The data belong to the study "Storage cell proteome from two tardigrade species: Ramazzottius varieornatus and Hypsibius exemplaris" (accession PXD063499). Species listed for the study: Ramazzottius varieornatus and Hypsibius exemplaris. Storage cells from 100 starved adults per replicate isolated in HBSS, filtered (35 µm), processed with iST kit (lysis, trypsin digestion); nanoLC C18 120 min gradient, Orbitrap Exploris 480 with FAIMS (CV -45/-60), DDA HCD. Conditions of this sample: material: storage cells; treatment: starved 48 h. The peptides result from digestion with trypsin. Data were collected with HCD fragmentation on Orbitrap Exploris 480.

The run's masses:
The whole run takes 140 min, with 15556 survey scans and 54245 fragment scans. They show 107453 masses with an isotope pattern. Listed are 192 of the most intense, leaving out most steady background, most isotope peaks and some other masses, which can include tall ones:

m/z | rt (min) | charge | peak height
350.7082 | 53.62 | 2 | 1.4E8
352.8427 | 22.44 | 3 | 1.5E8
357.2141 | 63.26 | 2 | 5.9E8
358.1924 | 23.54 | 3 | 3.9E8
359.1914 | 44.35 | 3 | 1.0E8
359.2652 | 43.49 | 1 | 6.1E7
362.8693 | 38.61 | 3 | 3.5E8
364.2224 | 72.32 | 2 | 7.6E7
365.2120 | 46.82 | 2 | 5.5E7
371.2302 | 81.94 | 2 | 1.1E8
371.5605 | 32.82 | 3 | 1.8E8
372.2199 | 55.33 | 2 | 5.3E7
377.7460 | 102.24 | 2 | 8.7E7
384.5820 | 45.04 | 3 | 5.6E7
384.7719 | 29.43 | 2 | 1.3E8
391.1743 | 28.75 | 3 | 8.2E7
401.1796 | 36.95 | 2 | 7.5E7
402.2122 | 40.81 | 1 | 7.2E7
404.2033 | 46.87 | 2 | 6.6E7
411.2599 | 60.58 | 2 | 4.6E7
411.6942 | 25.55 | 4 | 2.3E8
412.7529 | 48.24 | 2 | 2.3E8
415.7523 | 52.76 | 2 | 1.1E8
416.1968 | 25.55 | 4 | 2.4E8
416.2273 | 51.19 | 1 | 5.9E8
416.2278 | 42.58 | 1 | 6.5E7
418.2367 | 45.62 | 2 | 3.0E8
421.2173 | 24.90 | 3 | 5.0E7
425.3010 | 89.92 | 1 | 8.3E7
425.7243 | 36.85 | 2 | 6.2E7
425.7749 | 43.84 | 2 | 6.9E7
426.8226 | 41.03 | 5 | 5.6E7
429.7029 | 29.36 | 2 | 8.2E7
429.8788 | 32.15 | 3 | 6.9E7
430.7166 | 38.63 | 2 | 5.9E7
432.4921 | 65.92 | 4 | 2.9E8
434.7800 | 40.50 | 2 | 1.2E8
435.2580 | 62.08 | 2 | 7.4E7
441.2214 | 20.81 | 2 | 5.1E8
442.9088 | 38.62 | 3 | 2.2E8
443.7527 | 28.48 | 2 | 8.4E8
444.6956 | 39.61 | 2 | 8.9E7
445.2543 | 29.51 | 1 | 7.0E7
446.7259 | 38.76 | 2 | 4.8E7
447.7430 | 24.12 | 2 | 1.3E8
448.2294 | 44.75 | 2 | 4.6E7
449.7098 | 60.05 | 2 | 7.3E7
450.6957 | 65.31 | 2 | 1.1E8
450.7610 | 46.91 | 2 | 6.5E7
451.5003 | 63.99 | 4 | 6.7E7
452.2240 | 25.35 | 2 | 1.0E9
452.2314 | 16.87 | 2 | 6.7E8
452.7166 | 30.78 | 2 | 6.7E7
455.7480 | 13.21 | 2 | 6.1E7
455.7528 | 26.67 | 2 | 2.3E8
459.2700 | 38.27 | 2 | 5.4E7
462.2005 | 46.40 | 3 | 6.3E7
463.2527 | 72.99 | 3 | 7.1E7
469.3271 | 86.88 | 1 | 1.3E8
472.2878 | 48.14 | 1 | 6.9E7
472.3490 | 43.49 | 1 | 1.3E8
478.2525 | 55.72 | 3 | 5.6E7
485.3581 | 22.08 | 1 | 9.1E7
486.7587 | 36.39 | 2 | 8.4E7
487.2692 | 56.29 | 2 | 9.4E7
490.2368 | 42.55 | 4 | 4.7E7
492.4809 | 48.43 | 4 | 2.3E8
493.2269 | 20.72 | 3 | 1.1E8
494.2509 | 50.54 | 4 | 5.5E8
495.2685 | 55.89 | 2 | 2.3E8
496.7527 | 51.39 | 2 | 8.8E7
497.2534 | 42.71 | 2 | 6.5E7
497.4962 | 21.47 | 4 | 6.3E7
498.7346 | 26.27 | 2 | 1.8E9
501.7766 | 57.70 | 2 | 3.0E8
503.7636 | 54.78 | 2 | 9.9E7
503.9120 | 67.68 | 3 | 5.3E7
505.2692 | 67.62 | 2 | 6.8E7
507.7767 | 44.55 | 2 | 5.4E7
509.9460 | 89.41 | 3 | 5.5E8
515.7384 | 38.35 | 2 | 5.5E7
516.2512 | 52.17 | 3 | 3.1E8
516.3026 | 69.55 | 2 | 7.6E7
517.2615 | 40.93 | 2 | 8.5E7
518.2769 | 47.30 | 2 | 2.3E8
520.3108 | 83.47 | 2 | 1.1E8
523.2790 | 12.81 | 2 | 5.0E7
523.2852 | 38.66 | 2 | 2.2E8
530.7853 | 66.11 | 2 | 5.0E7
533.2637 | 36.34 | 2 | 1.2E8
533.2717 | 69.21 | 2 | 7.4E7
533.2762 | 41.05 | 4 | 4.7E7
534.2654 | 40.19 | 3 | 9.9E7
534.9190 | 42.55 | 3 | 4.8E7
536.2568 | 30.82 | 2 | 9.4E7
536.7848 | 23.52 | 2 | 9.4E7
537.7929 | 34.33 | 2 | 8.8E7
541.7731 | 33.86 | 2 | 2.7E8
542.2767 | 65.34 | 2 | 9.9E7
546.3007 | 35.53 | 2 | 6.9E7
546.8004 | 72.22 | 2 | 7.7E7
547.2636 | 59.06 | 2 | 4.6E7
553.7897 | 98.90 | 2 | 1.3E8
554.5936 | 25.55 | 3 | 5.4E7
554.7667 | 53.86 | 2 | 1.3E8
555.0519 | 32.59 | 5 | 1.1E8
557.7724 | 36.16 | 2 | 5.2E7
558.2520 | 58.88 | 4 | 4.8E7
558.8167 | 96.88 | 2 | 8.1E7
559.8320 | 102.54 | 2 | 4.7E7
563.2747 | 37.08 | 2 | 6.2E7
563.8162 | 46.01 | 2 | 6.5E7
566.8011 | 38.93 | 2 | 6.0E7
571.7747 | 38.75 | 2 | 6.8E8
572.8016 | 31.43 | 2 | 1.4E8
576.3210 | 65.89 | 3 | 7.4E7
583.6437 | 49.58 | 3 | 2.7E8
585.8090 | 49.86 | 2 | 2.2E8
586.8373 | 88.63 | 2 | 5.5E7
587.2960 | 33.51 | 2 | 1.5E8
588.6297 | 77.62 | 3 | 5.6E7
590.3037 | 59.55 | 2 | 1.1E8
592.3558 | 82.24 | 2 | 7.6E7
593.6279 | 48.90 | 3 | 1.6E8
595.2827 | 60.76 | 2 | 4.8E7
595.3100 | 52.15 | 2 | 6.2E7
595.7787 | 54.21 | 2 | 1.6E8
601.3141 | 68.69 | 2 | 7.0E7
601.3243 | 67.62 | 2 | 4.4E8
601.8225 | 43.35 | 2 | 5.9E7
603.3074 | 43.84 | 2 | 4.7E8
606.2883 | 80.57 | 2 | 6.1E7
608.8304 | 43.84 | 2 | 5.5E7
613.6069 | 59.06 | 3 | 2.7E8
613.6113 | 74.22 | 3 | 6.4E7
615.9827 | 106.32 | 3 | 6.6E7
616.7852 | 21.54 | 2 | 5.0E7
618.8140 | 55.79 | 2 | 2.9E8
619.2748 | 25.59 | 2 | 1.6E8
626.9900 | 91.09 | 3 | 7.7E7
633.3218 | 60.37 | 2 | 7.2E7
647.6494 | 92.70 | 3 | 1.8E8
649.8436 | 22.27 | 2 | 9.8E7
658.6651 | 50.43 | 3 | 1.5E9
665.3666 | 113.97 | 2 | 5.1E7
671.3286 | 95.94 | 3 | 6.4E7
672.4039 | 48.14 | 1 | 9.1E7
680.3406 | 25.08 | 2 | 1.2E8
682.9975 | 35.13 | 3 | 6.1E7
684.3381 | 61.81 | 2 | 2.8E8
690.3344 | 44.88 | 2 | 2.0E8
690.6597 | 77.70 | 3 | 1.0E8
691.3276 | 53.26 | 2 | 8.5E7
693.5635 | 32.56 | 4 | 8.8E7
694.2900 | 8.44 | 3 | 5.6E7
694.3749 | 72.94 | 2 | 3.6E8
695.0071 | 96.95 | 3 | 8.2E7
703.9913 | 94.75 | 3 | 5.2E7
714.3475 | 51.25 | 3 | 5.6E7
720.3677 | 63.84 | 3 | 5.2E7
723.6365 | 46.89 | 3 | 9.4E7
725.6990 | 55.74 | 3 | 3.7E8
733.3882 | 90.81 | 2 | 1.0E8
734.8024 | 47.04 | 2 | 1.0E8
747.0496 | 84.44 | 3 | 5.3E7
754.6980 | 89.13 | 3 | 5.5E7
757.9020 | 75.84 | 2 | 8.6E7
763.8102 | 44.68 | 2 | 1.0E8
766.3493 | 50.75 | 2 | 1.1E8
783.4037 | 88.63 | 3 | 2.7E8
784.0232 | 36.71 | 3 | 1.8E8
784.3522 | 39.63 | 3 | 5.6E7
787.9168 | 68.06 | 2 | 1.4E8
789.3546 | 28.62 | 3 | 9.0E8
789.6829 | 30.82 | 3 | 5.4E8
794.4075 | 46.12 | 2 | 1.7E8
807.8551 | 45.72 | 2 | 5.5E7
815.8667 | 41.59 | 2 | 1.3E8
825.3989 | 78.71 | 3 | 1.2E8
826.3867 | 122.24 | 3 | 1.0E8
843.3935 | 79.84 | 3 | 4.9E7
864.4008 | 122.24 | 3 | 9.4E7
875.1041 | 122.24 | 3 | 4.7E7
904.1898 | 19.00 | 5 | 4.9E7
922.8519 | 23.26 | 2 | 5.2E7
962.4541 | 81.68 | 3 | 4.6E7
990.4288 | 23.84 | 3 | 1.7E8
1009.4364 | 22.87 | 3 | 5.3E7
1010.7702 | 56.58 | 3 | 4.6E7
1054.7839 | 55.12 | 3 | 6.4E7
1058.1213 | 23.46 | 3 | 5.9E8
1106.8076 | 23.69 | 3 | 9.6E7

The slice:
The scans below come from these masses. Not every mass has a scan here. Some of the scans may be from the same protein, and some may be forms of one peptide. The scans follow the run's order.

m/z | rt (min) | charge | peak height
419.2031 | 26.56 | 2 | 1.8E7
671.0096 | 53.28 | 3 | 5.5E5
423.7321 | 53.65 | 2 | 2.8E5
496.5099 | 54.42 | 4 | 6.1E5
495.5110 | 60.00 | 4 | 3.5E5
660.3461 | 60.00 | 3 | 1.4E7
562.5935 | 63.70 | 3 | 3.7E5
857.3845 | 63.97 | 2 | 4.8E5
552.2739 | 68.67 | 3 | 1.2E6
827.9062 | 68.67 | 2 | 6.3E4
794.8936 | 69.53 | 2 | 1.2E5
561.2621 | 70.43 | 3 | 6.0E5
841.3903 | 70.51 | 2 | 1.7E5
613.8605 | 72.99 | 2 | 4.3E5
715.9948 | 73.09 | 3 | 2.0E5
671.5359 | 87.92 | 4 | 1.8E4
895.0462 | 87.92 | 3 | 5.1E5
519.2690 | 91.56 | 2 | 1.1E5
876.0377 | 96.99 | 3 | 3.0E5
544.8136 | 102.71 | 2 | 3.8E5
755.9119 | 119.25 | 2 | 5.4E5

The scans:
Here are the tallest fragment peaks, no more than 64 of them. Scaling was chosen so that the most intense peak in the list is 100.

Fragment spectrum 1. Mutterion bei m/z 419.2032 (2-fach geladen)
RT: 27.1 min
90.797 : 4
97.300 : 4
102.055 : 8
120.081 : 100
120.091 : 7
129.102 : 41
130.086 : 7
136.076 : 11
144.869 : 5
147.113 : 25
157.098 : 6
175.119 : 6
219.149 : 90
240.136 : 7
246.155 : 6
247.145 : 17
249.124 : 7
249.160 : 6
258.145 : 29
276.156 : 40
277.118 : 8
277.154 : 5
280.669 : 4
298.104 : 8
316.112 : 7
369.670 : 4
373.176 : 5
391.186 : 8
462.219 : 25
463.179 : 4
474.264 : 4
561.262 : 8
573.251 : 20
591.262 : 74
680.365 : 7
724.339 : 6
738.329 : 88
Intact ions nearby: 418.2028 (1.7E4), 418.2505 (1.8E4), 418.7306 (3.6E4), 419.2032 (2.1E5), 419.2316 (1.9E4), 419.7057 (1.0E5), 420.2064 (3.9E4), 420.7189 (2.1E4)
Rank 1: VFEADEK
Confidence in the match: high
Peak assignments: 120.081: imm F; 219.149: a2; 738.329: y6; 591.262: y5; 129.102: y1-H2O; 276.156: y2; 258.145: y2-H2O; 147.113: y1; 462.219: y4; 573.251: y5-H2O; 247.145: b2; 102.055: imm E; 277.118: internal-FE; 298.104: internal-EAD-H2O; 391.186: y3; 130.086: y1-NH3; 249.124: internal-FE-CO; 316.112: internal-EAD; 373.176: y3-H2O; 369.670: y6(2+); 463.179: internal-FEAD

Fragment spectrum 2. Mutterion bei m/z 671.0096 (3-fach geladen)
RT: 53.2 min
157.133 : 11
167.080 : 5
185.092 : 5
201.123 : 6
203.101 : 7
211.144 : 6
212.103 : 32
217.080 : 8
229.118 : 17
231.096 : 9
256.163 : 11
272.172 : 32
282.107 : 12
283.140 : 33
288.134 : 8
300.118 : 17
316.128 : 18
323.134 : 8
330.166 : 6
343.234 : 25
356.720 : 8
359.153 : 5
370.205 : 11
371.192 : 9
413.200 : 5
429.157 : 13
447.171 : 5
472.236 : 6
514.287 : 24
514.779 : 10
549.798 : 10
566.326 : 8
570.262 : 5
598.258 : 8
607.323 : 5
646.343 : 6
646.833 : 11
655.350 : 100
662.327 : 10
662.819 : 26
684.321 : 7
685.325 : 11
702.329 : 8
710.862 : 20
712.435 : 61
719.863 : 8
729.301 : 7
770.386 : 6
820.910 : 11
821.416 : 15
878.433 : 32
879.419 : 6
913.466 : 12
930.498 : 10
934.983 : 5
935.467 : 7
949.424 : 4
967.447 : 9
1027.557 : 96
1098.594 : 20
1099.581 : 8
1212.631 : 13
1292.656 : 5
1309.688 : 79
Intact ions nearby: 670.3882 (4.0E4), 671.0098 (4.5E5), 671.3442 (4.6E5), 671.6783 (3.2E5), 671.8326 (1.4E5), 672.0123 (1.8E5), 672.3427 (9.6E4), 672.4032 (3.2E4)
Rank 1: AAIDTTEPNAPW[+31.9898]PGSKPVK
Confidence in the match: fairly high
Peak assignments: 655.350: y12(2+); 1027.557: y9; 1309.688: y12; 712.435: y7; 283.140: internal-PNA; 878.433: y16(2+); 212.103: internal-PN; 343.234: y3; 514.287: y9(2+); 710.862: y13-H2O(2+); 1098.594: y10; 316.128: internal-PW[+31.9898]; 229.118: internal-ID; 821.416: y15(2+) iso1; 1212.631: y11; 913.466: y8-NH3; 370.205: internal-PGSK; 646.833: y12-NH3(2+); 820.910: y15(2+); 685.325: internal-PW[+31.9898]PGSK; 256.163: b3; 549.798: y10(2+); 930.498: y8; 231.096: internal-TE; 371.192: b4; 967.447: b10-NH3; 356.720: y7(2+); 719.863: y13(2+); 288.134: internal-PW[+31.9898]-CO; 217.080: internal-DT; 566.326: internal-PGSKPV; 598.258: internal-PNAPW[+31.9898]; 702.329: b7; 203.101: internal-TT; 684.321: b7-H2O; 646.343: y12-H2O(2+); 330.166: internal-IDT; 472.236: b5; 770.386: y14(2+); 201.123: internal-ID-CO; 1292.656: y12-NH3; 185.092: internal-TT-H2O; 934.983: y17(2+); 447.171: internal-DTTE

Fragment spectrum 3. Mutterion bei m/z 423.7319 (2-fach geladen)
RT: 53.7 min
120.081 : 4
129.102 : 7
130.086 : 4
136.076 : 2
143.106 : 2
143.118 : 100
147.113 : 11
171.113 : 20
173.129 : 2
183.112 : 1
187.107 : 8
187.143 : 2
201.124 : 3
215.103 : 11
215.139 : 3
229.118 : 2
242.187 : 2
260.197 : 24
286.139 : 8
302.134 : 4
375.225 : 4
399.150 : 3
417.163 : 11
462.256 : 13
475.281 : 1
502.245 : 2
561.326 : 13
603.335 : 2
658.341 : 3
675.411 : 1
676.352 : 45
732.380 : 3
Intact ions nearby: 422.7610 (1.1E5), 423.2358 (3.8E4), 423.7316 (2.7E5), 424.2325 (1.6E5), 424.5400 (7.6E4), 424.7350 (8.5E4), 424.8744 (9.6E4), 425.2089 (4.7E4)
Rank 1: GLDVSDIK
Confidence in the match: high
Peak assignments: 143.118: a2; 676.352: y6; 260.197: y2; 171.113: b2; 561.326: y5; 462.256: y4; 215.103: internal-DV; 147.113: y1; 417.163: internal-DVSD; 286.139: b3; 187.107: internal-VS; 129.102: y1-H2O; 130.086: y1-NH3; 302.134: internal-DVS; 375.225: y3; 658.341: y6-H2O; 201.124: internal-LD-CO; 242.187: y2-H2O; 229.118: internal-LD

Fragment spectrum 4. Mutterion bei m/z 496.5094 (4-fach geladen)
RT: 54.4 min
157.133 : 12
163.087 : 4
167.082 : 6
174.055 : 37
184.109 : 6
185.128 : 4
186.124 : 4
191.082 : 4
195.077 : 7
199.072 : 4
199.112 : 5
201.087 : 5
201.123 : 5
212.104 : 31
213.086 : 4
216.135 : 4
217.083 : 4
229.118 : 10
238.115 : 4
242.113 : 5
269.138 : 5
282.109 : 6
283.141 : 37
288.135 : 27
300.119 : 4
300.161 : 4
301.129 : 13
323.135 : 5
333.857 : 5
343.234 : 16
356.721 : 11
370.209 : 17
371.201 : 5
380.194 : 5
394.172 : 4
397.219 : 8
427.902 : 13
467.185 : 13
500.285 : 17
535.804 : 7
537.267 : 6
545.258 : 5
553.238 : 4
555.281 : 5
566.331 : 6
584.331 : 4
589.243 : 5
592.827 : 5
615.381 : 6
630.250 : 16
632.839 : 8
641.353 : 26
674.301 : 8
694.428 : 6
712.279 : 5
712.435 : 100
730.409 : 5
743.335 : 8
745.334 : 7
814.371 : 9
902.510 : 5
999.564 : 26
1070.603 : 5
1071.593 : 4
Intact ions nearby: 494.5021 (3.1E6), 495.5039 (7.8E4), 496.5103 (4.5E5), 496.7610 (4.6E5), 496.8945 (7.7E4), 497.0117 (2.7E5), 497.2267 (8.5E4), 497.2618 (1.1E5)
Rank 1: AAIDTTEPNAPW[+3.9949]PGSKPVK
Confidence in the match: low
Peak assignments: 712.435: y7; 283.141: internal-PNA; 999.564: y9; 641.353: y12(2+); 500.285: y9(2+); 370.209: internal-PGSK; 343.234: y3; 427.902: y12(3+); 356.721: y7(2+); 632.839: y12-NH3(2+); 535.804: y10(2+); 615.381: y6; 566.331: internal-PGSKPV; 694.428: y7-H2O; 333.857: y9(3+); 242.113: internal-PGS; 902.510: y8; 592.827: y11(2+); 555.281: b6-H2O; 380.194: internal-PNAP; 1070.603: y10

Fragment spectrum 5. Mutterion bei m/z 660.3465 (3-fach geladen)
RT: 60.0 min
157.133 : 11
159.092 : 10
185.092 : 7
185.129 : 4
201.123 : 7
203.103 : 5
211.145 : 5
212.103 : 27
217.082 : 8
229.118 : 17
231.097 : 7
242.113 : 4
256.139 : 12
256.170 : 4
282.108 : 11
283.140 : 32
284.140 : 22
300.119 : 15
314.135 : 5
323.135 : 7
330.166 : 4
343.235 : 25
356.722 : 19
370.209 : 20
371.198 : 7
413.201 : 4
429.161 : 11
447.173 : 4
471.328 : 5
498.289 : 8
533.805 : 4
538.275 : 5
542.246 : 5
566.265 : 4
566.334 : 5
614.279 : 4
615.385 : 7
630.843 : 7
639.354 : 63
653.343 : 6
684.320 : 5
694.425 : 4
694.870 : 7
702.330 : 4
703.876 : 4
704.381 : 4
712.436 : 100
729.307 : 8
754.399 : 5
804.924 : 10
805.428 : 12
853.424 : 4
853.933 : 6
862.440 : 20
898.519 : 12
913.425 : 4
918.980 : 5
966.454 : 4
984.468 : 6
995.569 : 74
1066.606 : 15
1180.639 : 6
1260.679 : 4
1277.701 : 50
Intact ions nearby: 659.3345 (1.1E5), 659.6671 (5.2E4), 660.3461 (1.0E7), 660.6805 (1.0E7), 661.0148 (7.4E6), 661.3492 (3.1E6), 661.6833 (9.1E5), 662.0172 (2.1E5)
Compared with scan 2, the neutral mass is about 31.99 Da lighter. Recurring here: scan 2's b3, b4, b7, y3, y7 and y7(2+). Shifted by that mass, divided by the ion's charge: scan 2's y8 to 898.519, y9 to 995.569, y9(2+) to 498.289, y10 to 1066.606, y10(2+) to 533.805.
Rank 1: AAIDTTEPNAPWPGSKPVK
Confidence in the match: high
Peak assignments: 712.436: y7; 995.569: y9; 639.354: y12(2+); 1277.701: y12; 283.140: internal-PNA; 212.103: internal-PN; 343.235: y3; 284.140: internal-PW; 862.440: y16(2+); 370.209: internal-PGSK; 356.722: y7(2+); 229.118: internal-ID; 1066.606: y10; 805.428: y15(2+) iso1; 898.519: y8; 157.133: internal-AI-CO; 159.092: imm W; 804.924: y15(2+); 498.289: y9(2+); 217.082: internal-DT; 231.097: internal-TE; 185.092: internal-TT-H2O; 694.870: y13-H2O(2+); 371.198: b4; 630.843: y12-NH3(2+); 201.123: internal-ID-CO; 615.385: y6; 653.343: internal-PWPGSK; 853.933: y16-NH3(2+); 1180.639: y11; 984.468: b10; 566.334: internal-PGSKPV; 918.980: y17(2+); 684.320: b7-H2O; 754.399: y14(2+); 471.328: y4; 203.103: internal-TT; 694.425: y7-H2O; 1260.679: y12-NH3; 256.170: b3; 533.805: y10(2+); 704.381: y13(2+) iso1; 966.454: b10-H2O; 703.876: y13(2+); 330.166: internal-IDT; 702.330: b7; 447.173: internal-DTTE; 853.424: y16-H2O(2+); 913.425: b9; 242.113: internal-PGS; 185.129: internal-AI

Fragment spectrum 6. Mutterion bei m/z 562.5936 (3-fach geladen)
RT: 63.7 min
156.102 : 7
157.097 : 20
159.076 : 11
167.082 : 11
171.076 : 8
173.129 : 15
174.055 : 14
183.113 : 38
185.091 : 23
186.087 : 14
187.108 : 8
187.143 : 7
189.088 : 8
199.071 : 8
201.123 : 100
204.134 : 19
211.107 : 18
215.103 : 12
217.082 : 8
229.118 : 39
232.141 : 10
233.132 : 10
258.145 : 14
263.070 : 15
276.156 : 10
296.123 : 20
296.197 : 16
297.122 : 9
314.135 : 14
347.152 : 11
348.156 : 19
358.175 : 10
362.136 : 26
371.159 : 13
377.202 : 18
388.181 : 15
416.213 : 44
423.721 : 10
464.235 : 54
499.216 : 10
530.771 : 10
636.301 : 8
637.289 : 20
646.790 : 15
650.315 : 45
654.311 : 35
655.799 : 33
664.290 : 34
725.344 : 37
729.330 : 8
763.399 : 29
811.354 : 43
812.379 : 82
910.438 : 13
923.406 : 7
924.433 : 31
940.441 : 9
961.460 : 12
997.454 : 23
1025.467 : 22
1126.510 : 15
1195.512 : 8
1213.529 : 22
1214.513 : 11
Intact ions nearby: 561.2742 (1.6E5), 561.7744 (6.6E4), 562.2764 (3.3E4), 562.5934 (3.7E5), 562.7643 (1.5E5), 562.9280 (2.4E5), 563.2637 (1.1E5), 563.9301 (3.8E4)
Rank 1: EVFPSEGQSAW[+3.9949]STEK
Confidence in the match: fairly high
Peak assignments: 201.123: a2; 812.379: y7; 464.235: y4; 229.118: b2; 725.344: y6; 654.311: y5; 655.799: y12(2+); 997.454: y9; 185.091: internal-PS; 1213.529: y11; 296.123: internal-PSE-H2O; 637.289: y5-NH3; 157.097: internal-PS-CO; 377.202: y3; 211.107: b2-H2O; 1126.510: y10; 646.790: y12-H2O(2+); 314.135: internal-PSE; 258.145: y2-H2O; 186.087: internal-GQ; 371.159: internal-PSEG; 167.082: internal-PS-H2O; 159.076: internal-SA; 358.175: b3-H2O; 276.156: y2; 499.216: internal-PSEGQ; 940.441: y8; 636.301: y5-H2O; 189.088: internal-ST; 729.330: y13(2+); 199.071: internal-SE-H2O; 171.076: internal-ST-H2O; 1195.512: y11-H2O; 217.082: internal-SE; 923.406: y8-NH3

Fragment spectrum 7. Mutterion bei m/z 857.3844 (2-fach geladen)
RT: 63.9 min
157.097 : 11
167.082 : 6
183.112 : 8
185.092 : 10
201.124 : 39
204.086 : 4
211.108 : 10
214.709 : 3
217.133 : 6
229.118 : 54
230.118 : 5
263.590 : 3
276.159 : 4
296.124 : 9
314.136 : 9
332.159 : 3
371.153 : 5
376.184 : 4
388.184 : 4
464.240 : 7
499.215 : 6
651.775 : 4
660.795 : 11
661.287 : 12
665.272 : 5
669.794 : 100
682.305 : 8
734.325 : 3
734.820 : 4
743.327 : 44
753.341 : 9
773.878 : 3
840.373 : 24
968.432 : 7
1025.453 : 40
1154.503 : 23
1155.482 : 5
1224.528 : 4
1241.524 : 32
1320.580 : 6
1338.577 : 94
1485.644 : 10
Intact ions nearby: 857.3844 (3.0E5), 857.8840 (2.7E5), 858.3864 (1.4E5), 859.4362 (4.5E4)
Against scan 6, the neutral mass is about 28.00 Da heavier. Recurring here: scan 6's b2, y2 and y4. Shifted by that mass: that scan's y5 to 682.305, y6 to 753.341, y7 to 840.373, y8 to 968.432, y9 to 1025.453.
Rank 1: EVFPSEGQSAW[+31.9898]STEK
Confidence in the match: fairly high
Peak assignments: 669.794: y12(2+); 1338.577: y12; 229.118: b2; 743.327: y13(2+); 1025.453: y9; 201.124: a2; 1241.524: y11; 840.373: y7; 1154.503: y10; 661.287: y12-NH3(2+); 157.097: internal-PS-CO; 660.795: y12-H2O(2+); 185.092: internal-PS; 211.108: b2-H2O; 1485.644: y13; 314.136: internal-PSE; 753.341: y6; 296.124: internal-PSE-H2O; 682.305: y5; 464.240: y4; 968.432: y8; 1320.580: y12-H2O; 499.215: internal-PSEGQ; 167.082: internal-PS-H2O; 371.153: internal-PSEG; 665.272: y5-NH3; 376.184: b3; 734.820: y13-NH3(2+); 276.159: y2; 332.159: internal-FPS; 734.325: y13-H2O(2+)

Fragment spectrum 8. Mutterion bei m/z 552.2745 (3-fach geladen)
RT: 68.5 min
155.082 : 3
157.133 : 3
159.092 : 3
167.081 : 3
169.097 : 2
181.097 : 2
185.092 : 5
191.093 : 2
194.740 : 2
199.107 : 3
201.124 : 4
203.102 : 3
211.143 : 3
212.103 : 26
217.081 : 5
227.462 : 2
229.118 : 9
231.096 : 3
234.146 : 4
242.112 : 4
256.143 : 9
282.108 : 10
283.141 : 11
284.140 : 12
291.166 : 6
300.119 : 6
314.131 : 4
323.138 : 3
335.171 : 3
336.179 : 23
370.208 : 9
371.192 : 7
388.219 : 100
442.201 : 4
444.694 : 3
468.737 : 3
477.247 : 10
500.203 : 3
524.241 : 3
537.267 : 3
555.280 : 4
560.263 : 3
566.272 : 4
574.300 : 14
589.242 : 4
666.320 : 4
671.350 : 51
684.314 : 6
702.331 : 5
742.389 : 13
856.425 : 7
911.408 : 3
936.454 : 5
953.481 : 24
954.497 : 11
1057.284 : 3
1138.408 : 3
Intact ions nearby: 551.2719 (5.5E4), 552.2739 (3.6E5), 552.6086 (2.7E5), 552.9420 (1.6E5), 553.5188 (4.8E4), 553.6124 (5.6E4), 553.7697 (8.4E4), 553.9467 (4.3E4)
Compared with scan 5, the neutral mass is about 324.22 Da lighter. Shared peaks include scan 5's b4 and b7. Moved by the same mass, divided by the ion's charge: that scan's y6 to 291.166 (y3 here), y7 to 388.219 (y4 here), y8 to 574.300 (y5 here), y9 to 671.350 (y6 here), y9(2+) to 336.179 (y6(2+) here).
Rank 1: AAIDTTEPNAPWPGSK
Confidence in the match: high
Peak assignments: 388.219: y4; 671.350: y6; 212.103: internal-PN; 953.481: y9; 336.179: y6(2+); 574.300: y5; 742.389: y7; 284.140: internal-PW; 283.141: internal-PNA; 477.247: y9(2+); 370.208: y4-H2O; 256.143: internal-PW-CO; 229.118: internal-ID; 856.425: y8; 371.192: b4; 291.166: y3; 684.314: b7-H2O; 936.454: y9-NH3; 217.081: internal-DT; 702.331: b7; 185.092: internal-TT-H2O; 242.112: internal-PGS; 555.280: b6-H2O; 201.124: internal-ID-CO; 234.146: y2; 566.272: internal-PNAPW; 468.737: y9-NH3(2+); 231.096: internal-TE; 203.102: internal-TT; 155.082: internal-PG; 159.092: imm W; 169.097: internal-AP

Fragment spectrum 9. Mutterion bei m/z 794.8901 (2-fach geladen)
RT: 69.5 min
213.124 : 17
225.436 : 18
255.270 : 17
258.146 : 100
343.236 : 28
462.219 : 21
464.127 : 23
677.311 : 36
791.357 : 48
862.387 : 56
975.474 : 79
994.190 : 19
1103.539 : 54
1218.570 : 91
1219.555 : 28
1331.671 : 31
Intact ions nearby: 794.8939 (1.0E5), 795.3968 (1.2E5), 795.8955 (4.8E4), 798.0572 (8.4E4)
Rank 1: SGLIDGALANTNADEK
Confidence in the match: fairly high
Peak assignments: 258.146: b3; 1218.570: y12; 975.474: y9; 862.387: y8; 1103.539: y11; 791.357: y7; 677.311: y6; 462.219: y4

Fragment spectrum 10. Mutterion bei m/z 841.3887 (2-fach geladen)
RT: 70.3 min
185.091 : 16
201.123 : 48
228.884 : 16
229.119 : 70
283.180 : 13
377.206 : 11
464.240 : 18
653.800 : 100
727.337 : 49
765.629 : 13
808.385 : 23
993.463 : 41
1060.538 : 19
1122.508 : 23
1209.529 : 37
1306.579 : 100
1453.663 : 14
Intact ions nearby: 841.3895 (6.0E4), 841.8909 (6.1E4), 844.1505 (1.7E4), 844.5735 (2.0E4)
Relative to scan 6, this peptide measures about 4.00 Da lighter. Shared peaks include that scan's b2, y3 and y4. Moved by the same mass, divided by the ion's charge: that scan's y7 to 808.385, y9 to 993.463, y10 to 1122.508, y11 to 1209.529, y12(2+) to 653.800.
Rank 1: EVFPSEGQSAWSTEK
Confidence in the match: high
Peak assignments: 1306.579: y12; 653.800: y12(2+); 229.119: b2; 727.337: y13(2+); 201.123: a2; 993.463: y9; 1209.529: y11; 1122.508: y10; 808.385: y7; 464.240: y4; 185.091: internal-PS; 1453.663: y13; 377.206: y3

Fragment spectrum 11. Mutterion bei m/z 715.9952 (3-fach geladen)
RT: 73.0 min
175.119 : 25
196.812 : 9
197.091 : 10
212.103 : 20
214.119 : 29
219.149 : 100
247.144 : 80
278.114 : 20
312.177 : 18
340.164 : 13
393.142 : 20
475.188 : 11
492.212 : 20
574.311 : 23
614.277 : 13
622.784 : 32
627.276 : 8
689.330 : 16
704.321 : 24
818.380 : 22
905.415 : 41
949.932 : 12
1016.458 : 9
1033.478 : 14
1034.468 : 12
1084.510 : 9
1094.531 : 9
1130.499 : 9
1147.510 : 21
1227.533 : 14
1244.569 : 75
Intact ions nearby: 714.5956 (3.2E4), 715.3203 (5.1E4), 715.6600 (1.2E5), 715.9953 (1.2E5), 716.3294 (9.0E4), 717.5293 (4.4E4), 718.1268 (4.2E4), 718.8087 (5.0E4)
Rank 1: FVVNYDYPNQSEDYVHR at M+1
Confidence in the match: high
Peak assignments: 219.149: a2; 247.144: b2; 1244.569: y10; 905.415: y7; 622.784: y10(2+); 214.119: internal-VN; 175.119: y1; 704.321: y11(2+); 574.311: y4; 818.380: y6; 1147.510: y9; 212.103: internal-PN; 393.142: internal-NYD; 492.212: internal-VNYD; 278.114: internal-NY; 312.177: y2; 689.330: y5; 1033.478: y8; 1227.533: y10-NH3; 614.277: y10-NH3(2+); 340.164: internal-PNQ; 949.932: y15(2+); 1130.499: y9-NH3; 1016.458: y8-NH3

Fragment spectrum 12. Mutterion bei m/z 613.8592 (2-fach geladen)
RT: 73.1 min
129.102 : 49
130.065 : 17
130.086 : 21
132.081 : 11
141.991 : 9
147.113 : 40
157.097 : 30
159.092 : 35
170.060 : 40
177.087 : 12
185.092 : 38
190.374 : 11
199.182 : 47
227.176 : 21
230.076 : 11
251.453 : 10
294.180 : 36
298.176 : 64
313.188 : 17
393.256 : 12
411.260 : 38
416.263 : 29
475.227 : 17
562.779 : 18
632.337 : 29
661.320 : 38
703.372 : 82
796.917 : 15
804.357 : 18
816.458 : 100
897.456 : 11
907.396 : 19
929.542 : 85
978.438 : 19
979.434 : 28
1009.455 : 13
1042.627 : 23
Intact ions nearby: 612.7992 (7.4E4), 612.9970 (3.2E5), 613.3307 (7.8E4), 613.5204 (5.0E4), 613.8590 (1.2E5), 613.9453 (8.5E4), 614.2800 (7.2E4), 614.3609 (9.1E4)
Rank 1: SPILIATDVAAR
Confidence in the match: high
Peak assignments: 816.458: y8; 929.542: y9; 703.372: y7; 298.176: b3; 199.182: internal-IL-CO; 185.092: b2; 411.260: b4; 157.097: a2; 632.337: y6; 416.263: y4; 1042.627: y10; 227.176: internal-IL

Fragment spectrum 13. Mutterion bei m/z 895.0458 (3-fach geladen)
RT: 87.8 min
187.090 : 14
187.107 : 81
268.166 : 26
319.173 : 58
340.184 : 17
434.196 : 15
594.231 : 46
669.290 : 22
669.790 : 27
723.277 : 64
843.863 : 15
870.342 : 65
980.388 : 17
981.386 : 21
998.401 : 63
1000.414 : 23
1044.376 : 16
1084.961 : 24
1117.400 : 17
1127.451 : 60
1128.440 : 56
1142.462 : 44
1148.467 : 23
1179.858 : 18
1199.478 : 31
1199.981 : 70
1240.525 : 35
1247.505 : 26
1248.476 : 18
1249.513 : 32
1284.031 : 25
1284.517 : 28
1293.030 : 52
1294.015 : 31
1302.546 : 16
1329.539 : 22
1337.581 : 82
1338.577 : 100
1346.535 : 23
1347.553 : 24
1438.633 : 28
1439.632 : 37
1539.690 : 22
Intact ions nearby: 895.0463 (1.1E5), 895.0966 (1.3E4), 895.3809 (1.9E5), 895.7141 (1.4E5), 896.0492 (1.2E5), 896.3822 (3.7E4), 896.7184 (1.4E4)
Rank 1: VSVDDNDFDHTTPIEQFEC[+57.0215]DSGR
Confidence in the match: high
Peak assignments: 1338.577: y11 iso1; 1337.581: y11; 187.107: b2; 1199.981: y20(2+) iso1; 870.342: y7; 723.277: y6; 998.401: y8; 1127.451: y9; 319.173: y3; 594.231: y5; 1439.632: y12 iso1; 1240.525: y10; 1199.478: y20(2+); 1438.633: y12; 669.790: y11(2+) iso1; 268.166: b3-H2O; 1284.031: y22-NH3(2+); 1346.535: b12; 1539.690: y13; 1329.539: b12-NH3; 669.290: y11(2+); 981.386: y8-NH3; 980.388: y8-H2O; 434.196: y4

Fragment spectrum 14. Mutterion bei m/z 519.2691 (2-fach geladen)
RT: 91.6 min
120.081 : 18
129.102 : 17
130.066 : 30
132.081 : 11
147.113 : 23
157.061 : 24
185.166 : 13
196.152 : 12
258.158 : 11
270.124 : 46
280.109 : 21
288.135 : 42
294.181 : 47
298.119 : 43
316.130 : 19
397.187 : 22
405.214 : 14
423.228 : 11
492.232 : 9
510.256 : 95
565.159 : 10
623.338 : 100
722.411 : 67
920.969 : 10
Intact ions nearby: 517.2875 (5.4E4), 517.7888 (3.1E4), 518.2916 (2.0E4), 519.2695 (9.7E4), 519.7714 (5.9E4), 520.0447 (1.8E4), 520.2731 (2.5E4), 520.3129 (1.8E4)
Rank 1: EWVLSEFK
Confidence in the match: high
Peak assignments: 623.338: y5; 510.256: y4; 722.411: y6; 294.181: y2; 298.119: b2-H2O; 288.135: a2; 147.113: y1; 397.187: b3-H2O; 316.130: b2; 120.081: imm F; 129.102: y1-H2O; 405.214: y3-H2O; 423.228: y3

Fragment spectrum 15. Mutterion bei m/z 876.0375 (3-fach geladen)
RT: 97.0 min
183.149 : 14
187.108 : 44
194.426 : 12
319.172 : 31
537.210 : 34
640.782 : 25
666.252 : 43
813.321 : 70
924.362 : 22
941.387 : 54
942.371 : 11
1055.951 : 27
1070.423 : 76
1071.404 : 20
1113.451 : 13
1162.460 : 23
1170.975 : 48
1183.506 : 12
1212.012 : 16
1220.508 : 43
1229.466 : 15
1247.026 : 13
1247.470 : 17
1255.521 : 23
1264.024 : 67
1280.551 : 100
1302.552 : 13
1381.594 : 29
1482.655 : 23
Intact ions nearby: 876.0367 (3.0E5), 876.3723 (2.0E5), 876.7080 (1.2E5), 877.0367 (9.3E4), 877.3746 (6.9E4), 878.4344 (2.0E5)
Compared with scan 13, the neutral mass is about 57.02 Da lighter. Recurring here: scan 13's b2 and y3. Shifted by that mass: that scan's y5 to 537.210, y6 to 666.252, y7 to 813.321, y8 to 941.387, y9 to 1070.423.
Rank 1: VSVDDNDFDHTTPIEQFECDSGR
Confidence in the match: high
Peak assignments: 1280.551: y11; 1070.423: y9; 813.321: y7; 1264.024: y22(2+); 941.387: y8; 1170.975: y20(2+); 187.108: b2; 666.252: y6; 1220.508: y21(2+); 537.210: y5; 319.172: y3; 1381.594: y12; 1055.951: y18(2+); 640.782: y11(2+); 1162.460: y20-NH3(2+); 1255.521: y22-NH3(2+); 1482.655: y13; 924.362: y8-NH3; 1113.451: y19(2+); 1183.506: y10

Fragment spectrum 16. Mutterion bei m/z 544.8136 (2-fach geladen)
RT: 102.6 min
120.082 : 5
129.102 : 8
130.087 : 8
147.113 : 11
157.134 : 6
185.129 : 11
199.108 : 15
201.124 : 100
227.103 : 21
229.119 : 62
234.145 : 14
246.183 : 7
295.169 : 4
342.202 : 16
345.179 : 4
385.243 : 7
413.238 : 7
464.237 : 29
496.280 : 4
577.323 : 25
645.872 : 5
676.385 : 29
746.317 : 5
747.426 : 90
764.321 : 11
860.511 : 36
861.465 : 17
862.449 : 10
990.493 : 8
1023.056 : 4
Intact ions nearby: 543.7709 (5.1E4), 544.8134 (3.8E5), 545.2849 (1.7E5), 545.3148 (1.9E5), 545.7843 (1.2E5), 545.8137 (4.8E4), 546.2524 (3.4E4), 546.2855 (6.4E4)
Rank 1: DLIAVLTESK
Confidence in the match: high
Peak assignments: 201.124: a2; 747.426: y7; 229.119: b2; 860.511: y8; 676.385: y6; 464.237: y4; 577.323: y5; 342.202: b3; 234.145: y2; 147.113: y1; 185.129: internal-IA; 129.102: y1-H2O; 130.087: y1-NH3; 413.238: b4; 385.243: a4; 157.134: internal-IA-CO; 345.179: y3-H2O

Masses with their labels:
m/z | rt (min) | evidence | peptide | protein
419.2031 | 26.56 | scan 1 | VFEADEK | Uncharacterized protein (A0A1D1VEZ1)
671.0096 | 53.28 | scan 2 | AAIDTTEPNAPW[+31.9898]PGSKPVK | Uncharacterized protein (A0A1D1VEZ1)
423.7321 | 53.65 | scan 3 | GLDVSDIK | RNA helicase (A0A1D1V8K0)
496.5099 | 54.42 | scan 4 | AAIDTTEPNAPW[+3.9949]PGSKPVK (only a guess) | Uncharacterized protein (A0A1D1VEZ1), if the peptide is right
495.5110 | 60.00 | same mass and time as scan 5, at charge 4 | AAIDTTEPNAPWPGSKPVK | Uncharacterized protein (A0A1D1VEZ1)
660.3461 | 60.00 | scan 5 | AAIDTTEPNAPWPGSKPVK | Uncharacterized protein (A0A1D1VEZ1)
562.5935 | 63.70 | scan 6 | EVFPSEGQSAW[+3.9949]STEK | Uncharacterized protein (A0A1D1VEZ1)
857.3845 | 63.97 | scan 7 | EVFPSEGQSAW[+31.9898]STEK | Uncharacterized protein (A0A1D1VEZ1)
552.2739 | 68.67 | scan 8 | AAIDTTEPNAPWPGSK | Uncharacterized protein (A0A1D1VEZ1)
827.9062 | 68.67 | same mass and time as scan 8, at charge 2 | AAIDTTEPNAPWPGSK | Uncharacterized protein (A0A1D1VEZ1)
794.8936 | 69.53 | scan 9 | SGLIDGALANTNADEK | Fatty acid synthase (A0A1D1UQE0)
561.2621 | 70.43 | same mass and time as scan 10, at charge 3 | EVFPSEGQSAWSTEK | Uncharacterized protein (A0A1D1VEZ1)
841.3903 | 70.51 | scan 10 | EVFPSEGQSAWSTEK | Uncharacterized protein (A0A1D1VEZ1)
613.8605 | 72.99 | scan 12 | SPILIATDVAAR | RNA helicase (A0A1D1V8K0)
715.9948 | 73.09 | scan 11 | FVVNYDYPNQSEDYVHR at M+1 | RNA helicase (A0A1D1V8K0)
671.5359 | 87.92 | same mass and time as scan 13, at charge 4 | VSVDDNDFDHTTPIEQFEC[+57.0215]DSGR | Uncharacterized protein (A0A1D1VEZ1)
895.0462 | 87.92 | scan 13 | VSVDDNDFDHTTPIEQFEC[+57.0215]DSGR | Uncharacterized protein (A0A1D1VEZ1)
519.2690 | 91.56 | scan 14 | EWVLSEFK | RNA helicase (A0A1D1V8K0)
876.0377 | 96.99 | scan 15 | VSVDDNDFDHTTPIEQFECDSGR | Uncharacterized protein (A0A1D1VEZ1)
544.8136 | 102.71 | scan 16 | DLIAVLTESK | RNA helicase (A0A1D1V8K0)
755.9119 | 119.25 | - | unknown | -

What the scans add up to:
- Scans 1, 2, 5, 6, 7, 8, 10, 13 and 15: 5 peptides of Uncharacterized protein (RvY_10479-1, A0A1D1VEZ1). These scans cover residues 55-73, 78-84 and 109-146 of its 191 residues. Scan 4 may belong here too.
- Scans 3, 11, 12, 14 and 16: 5 peptides of RNA helicase (RvY_09202, A0A1D1V8K0). These scans cover residues 441-448, 452-488 and 515-524 of its 598 residues.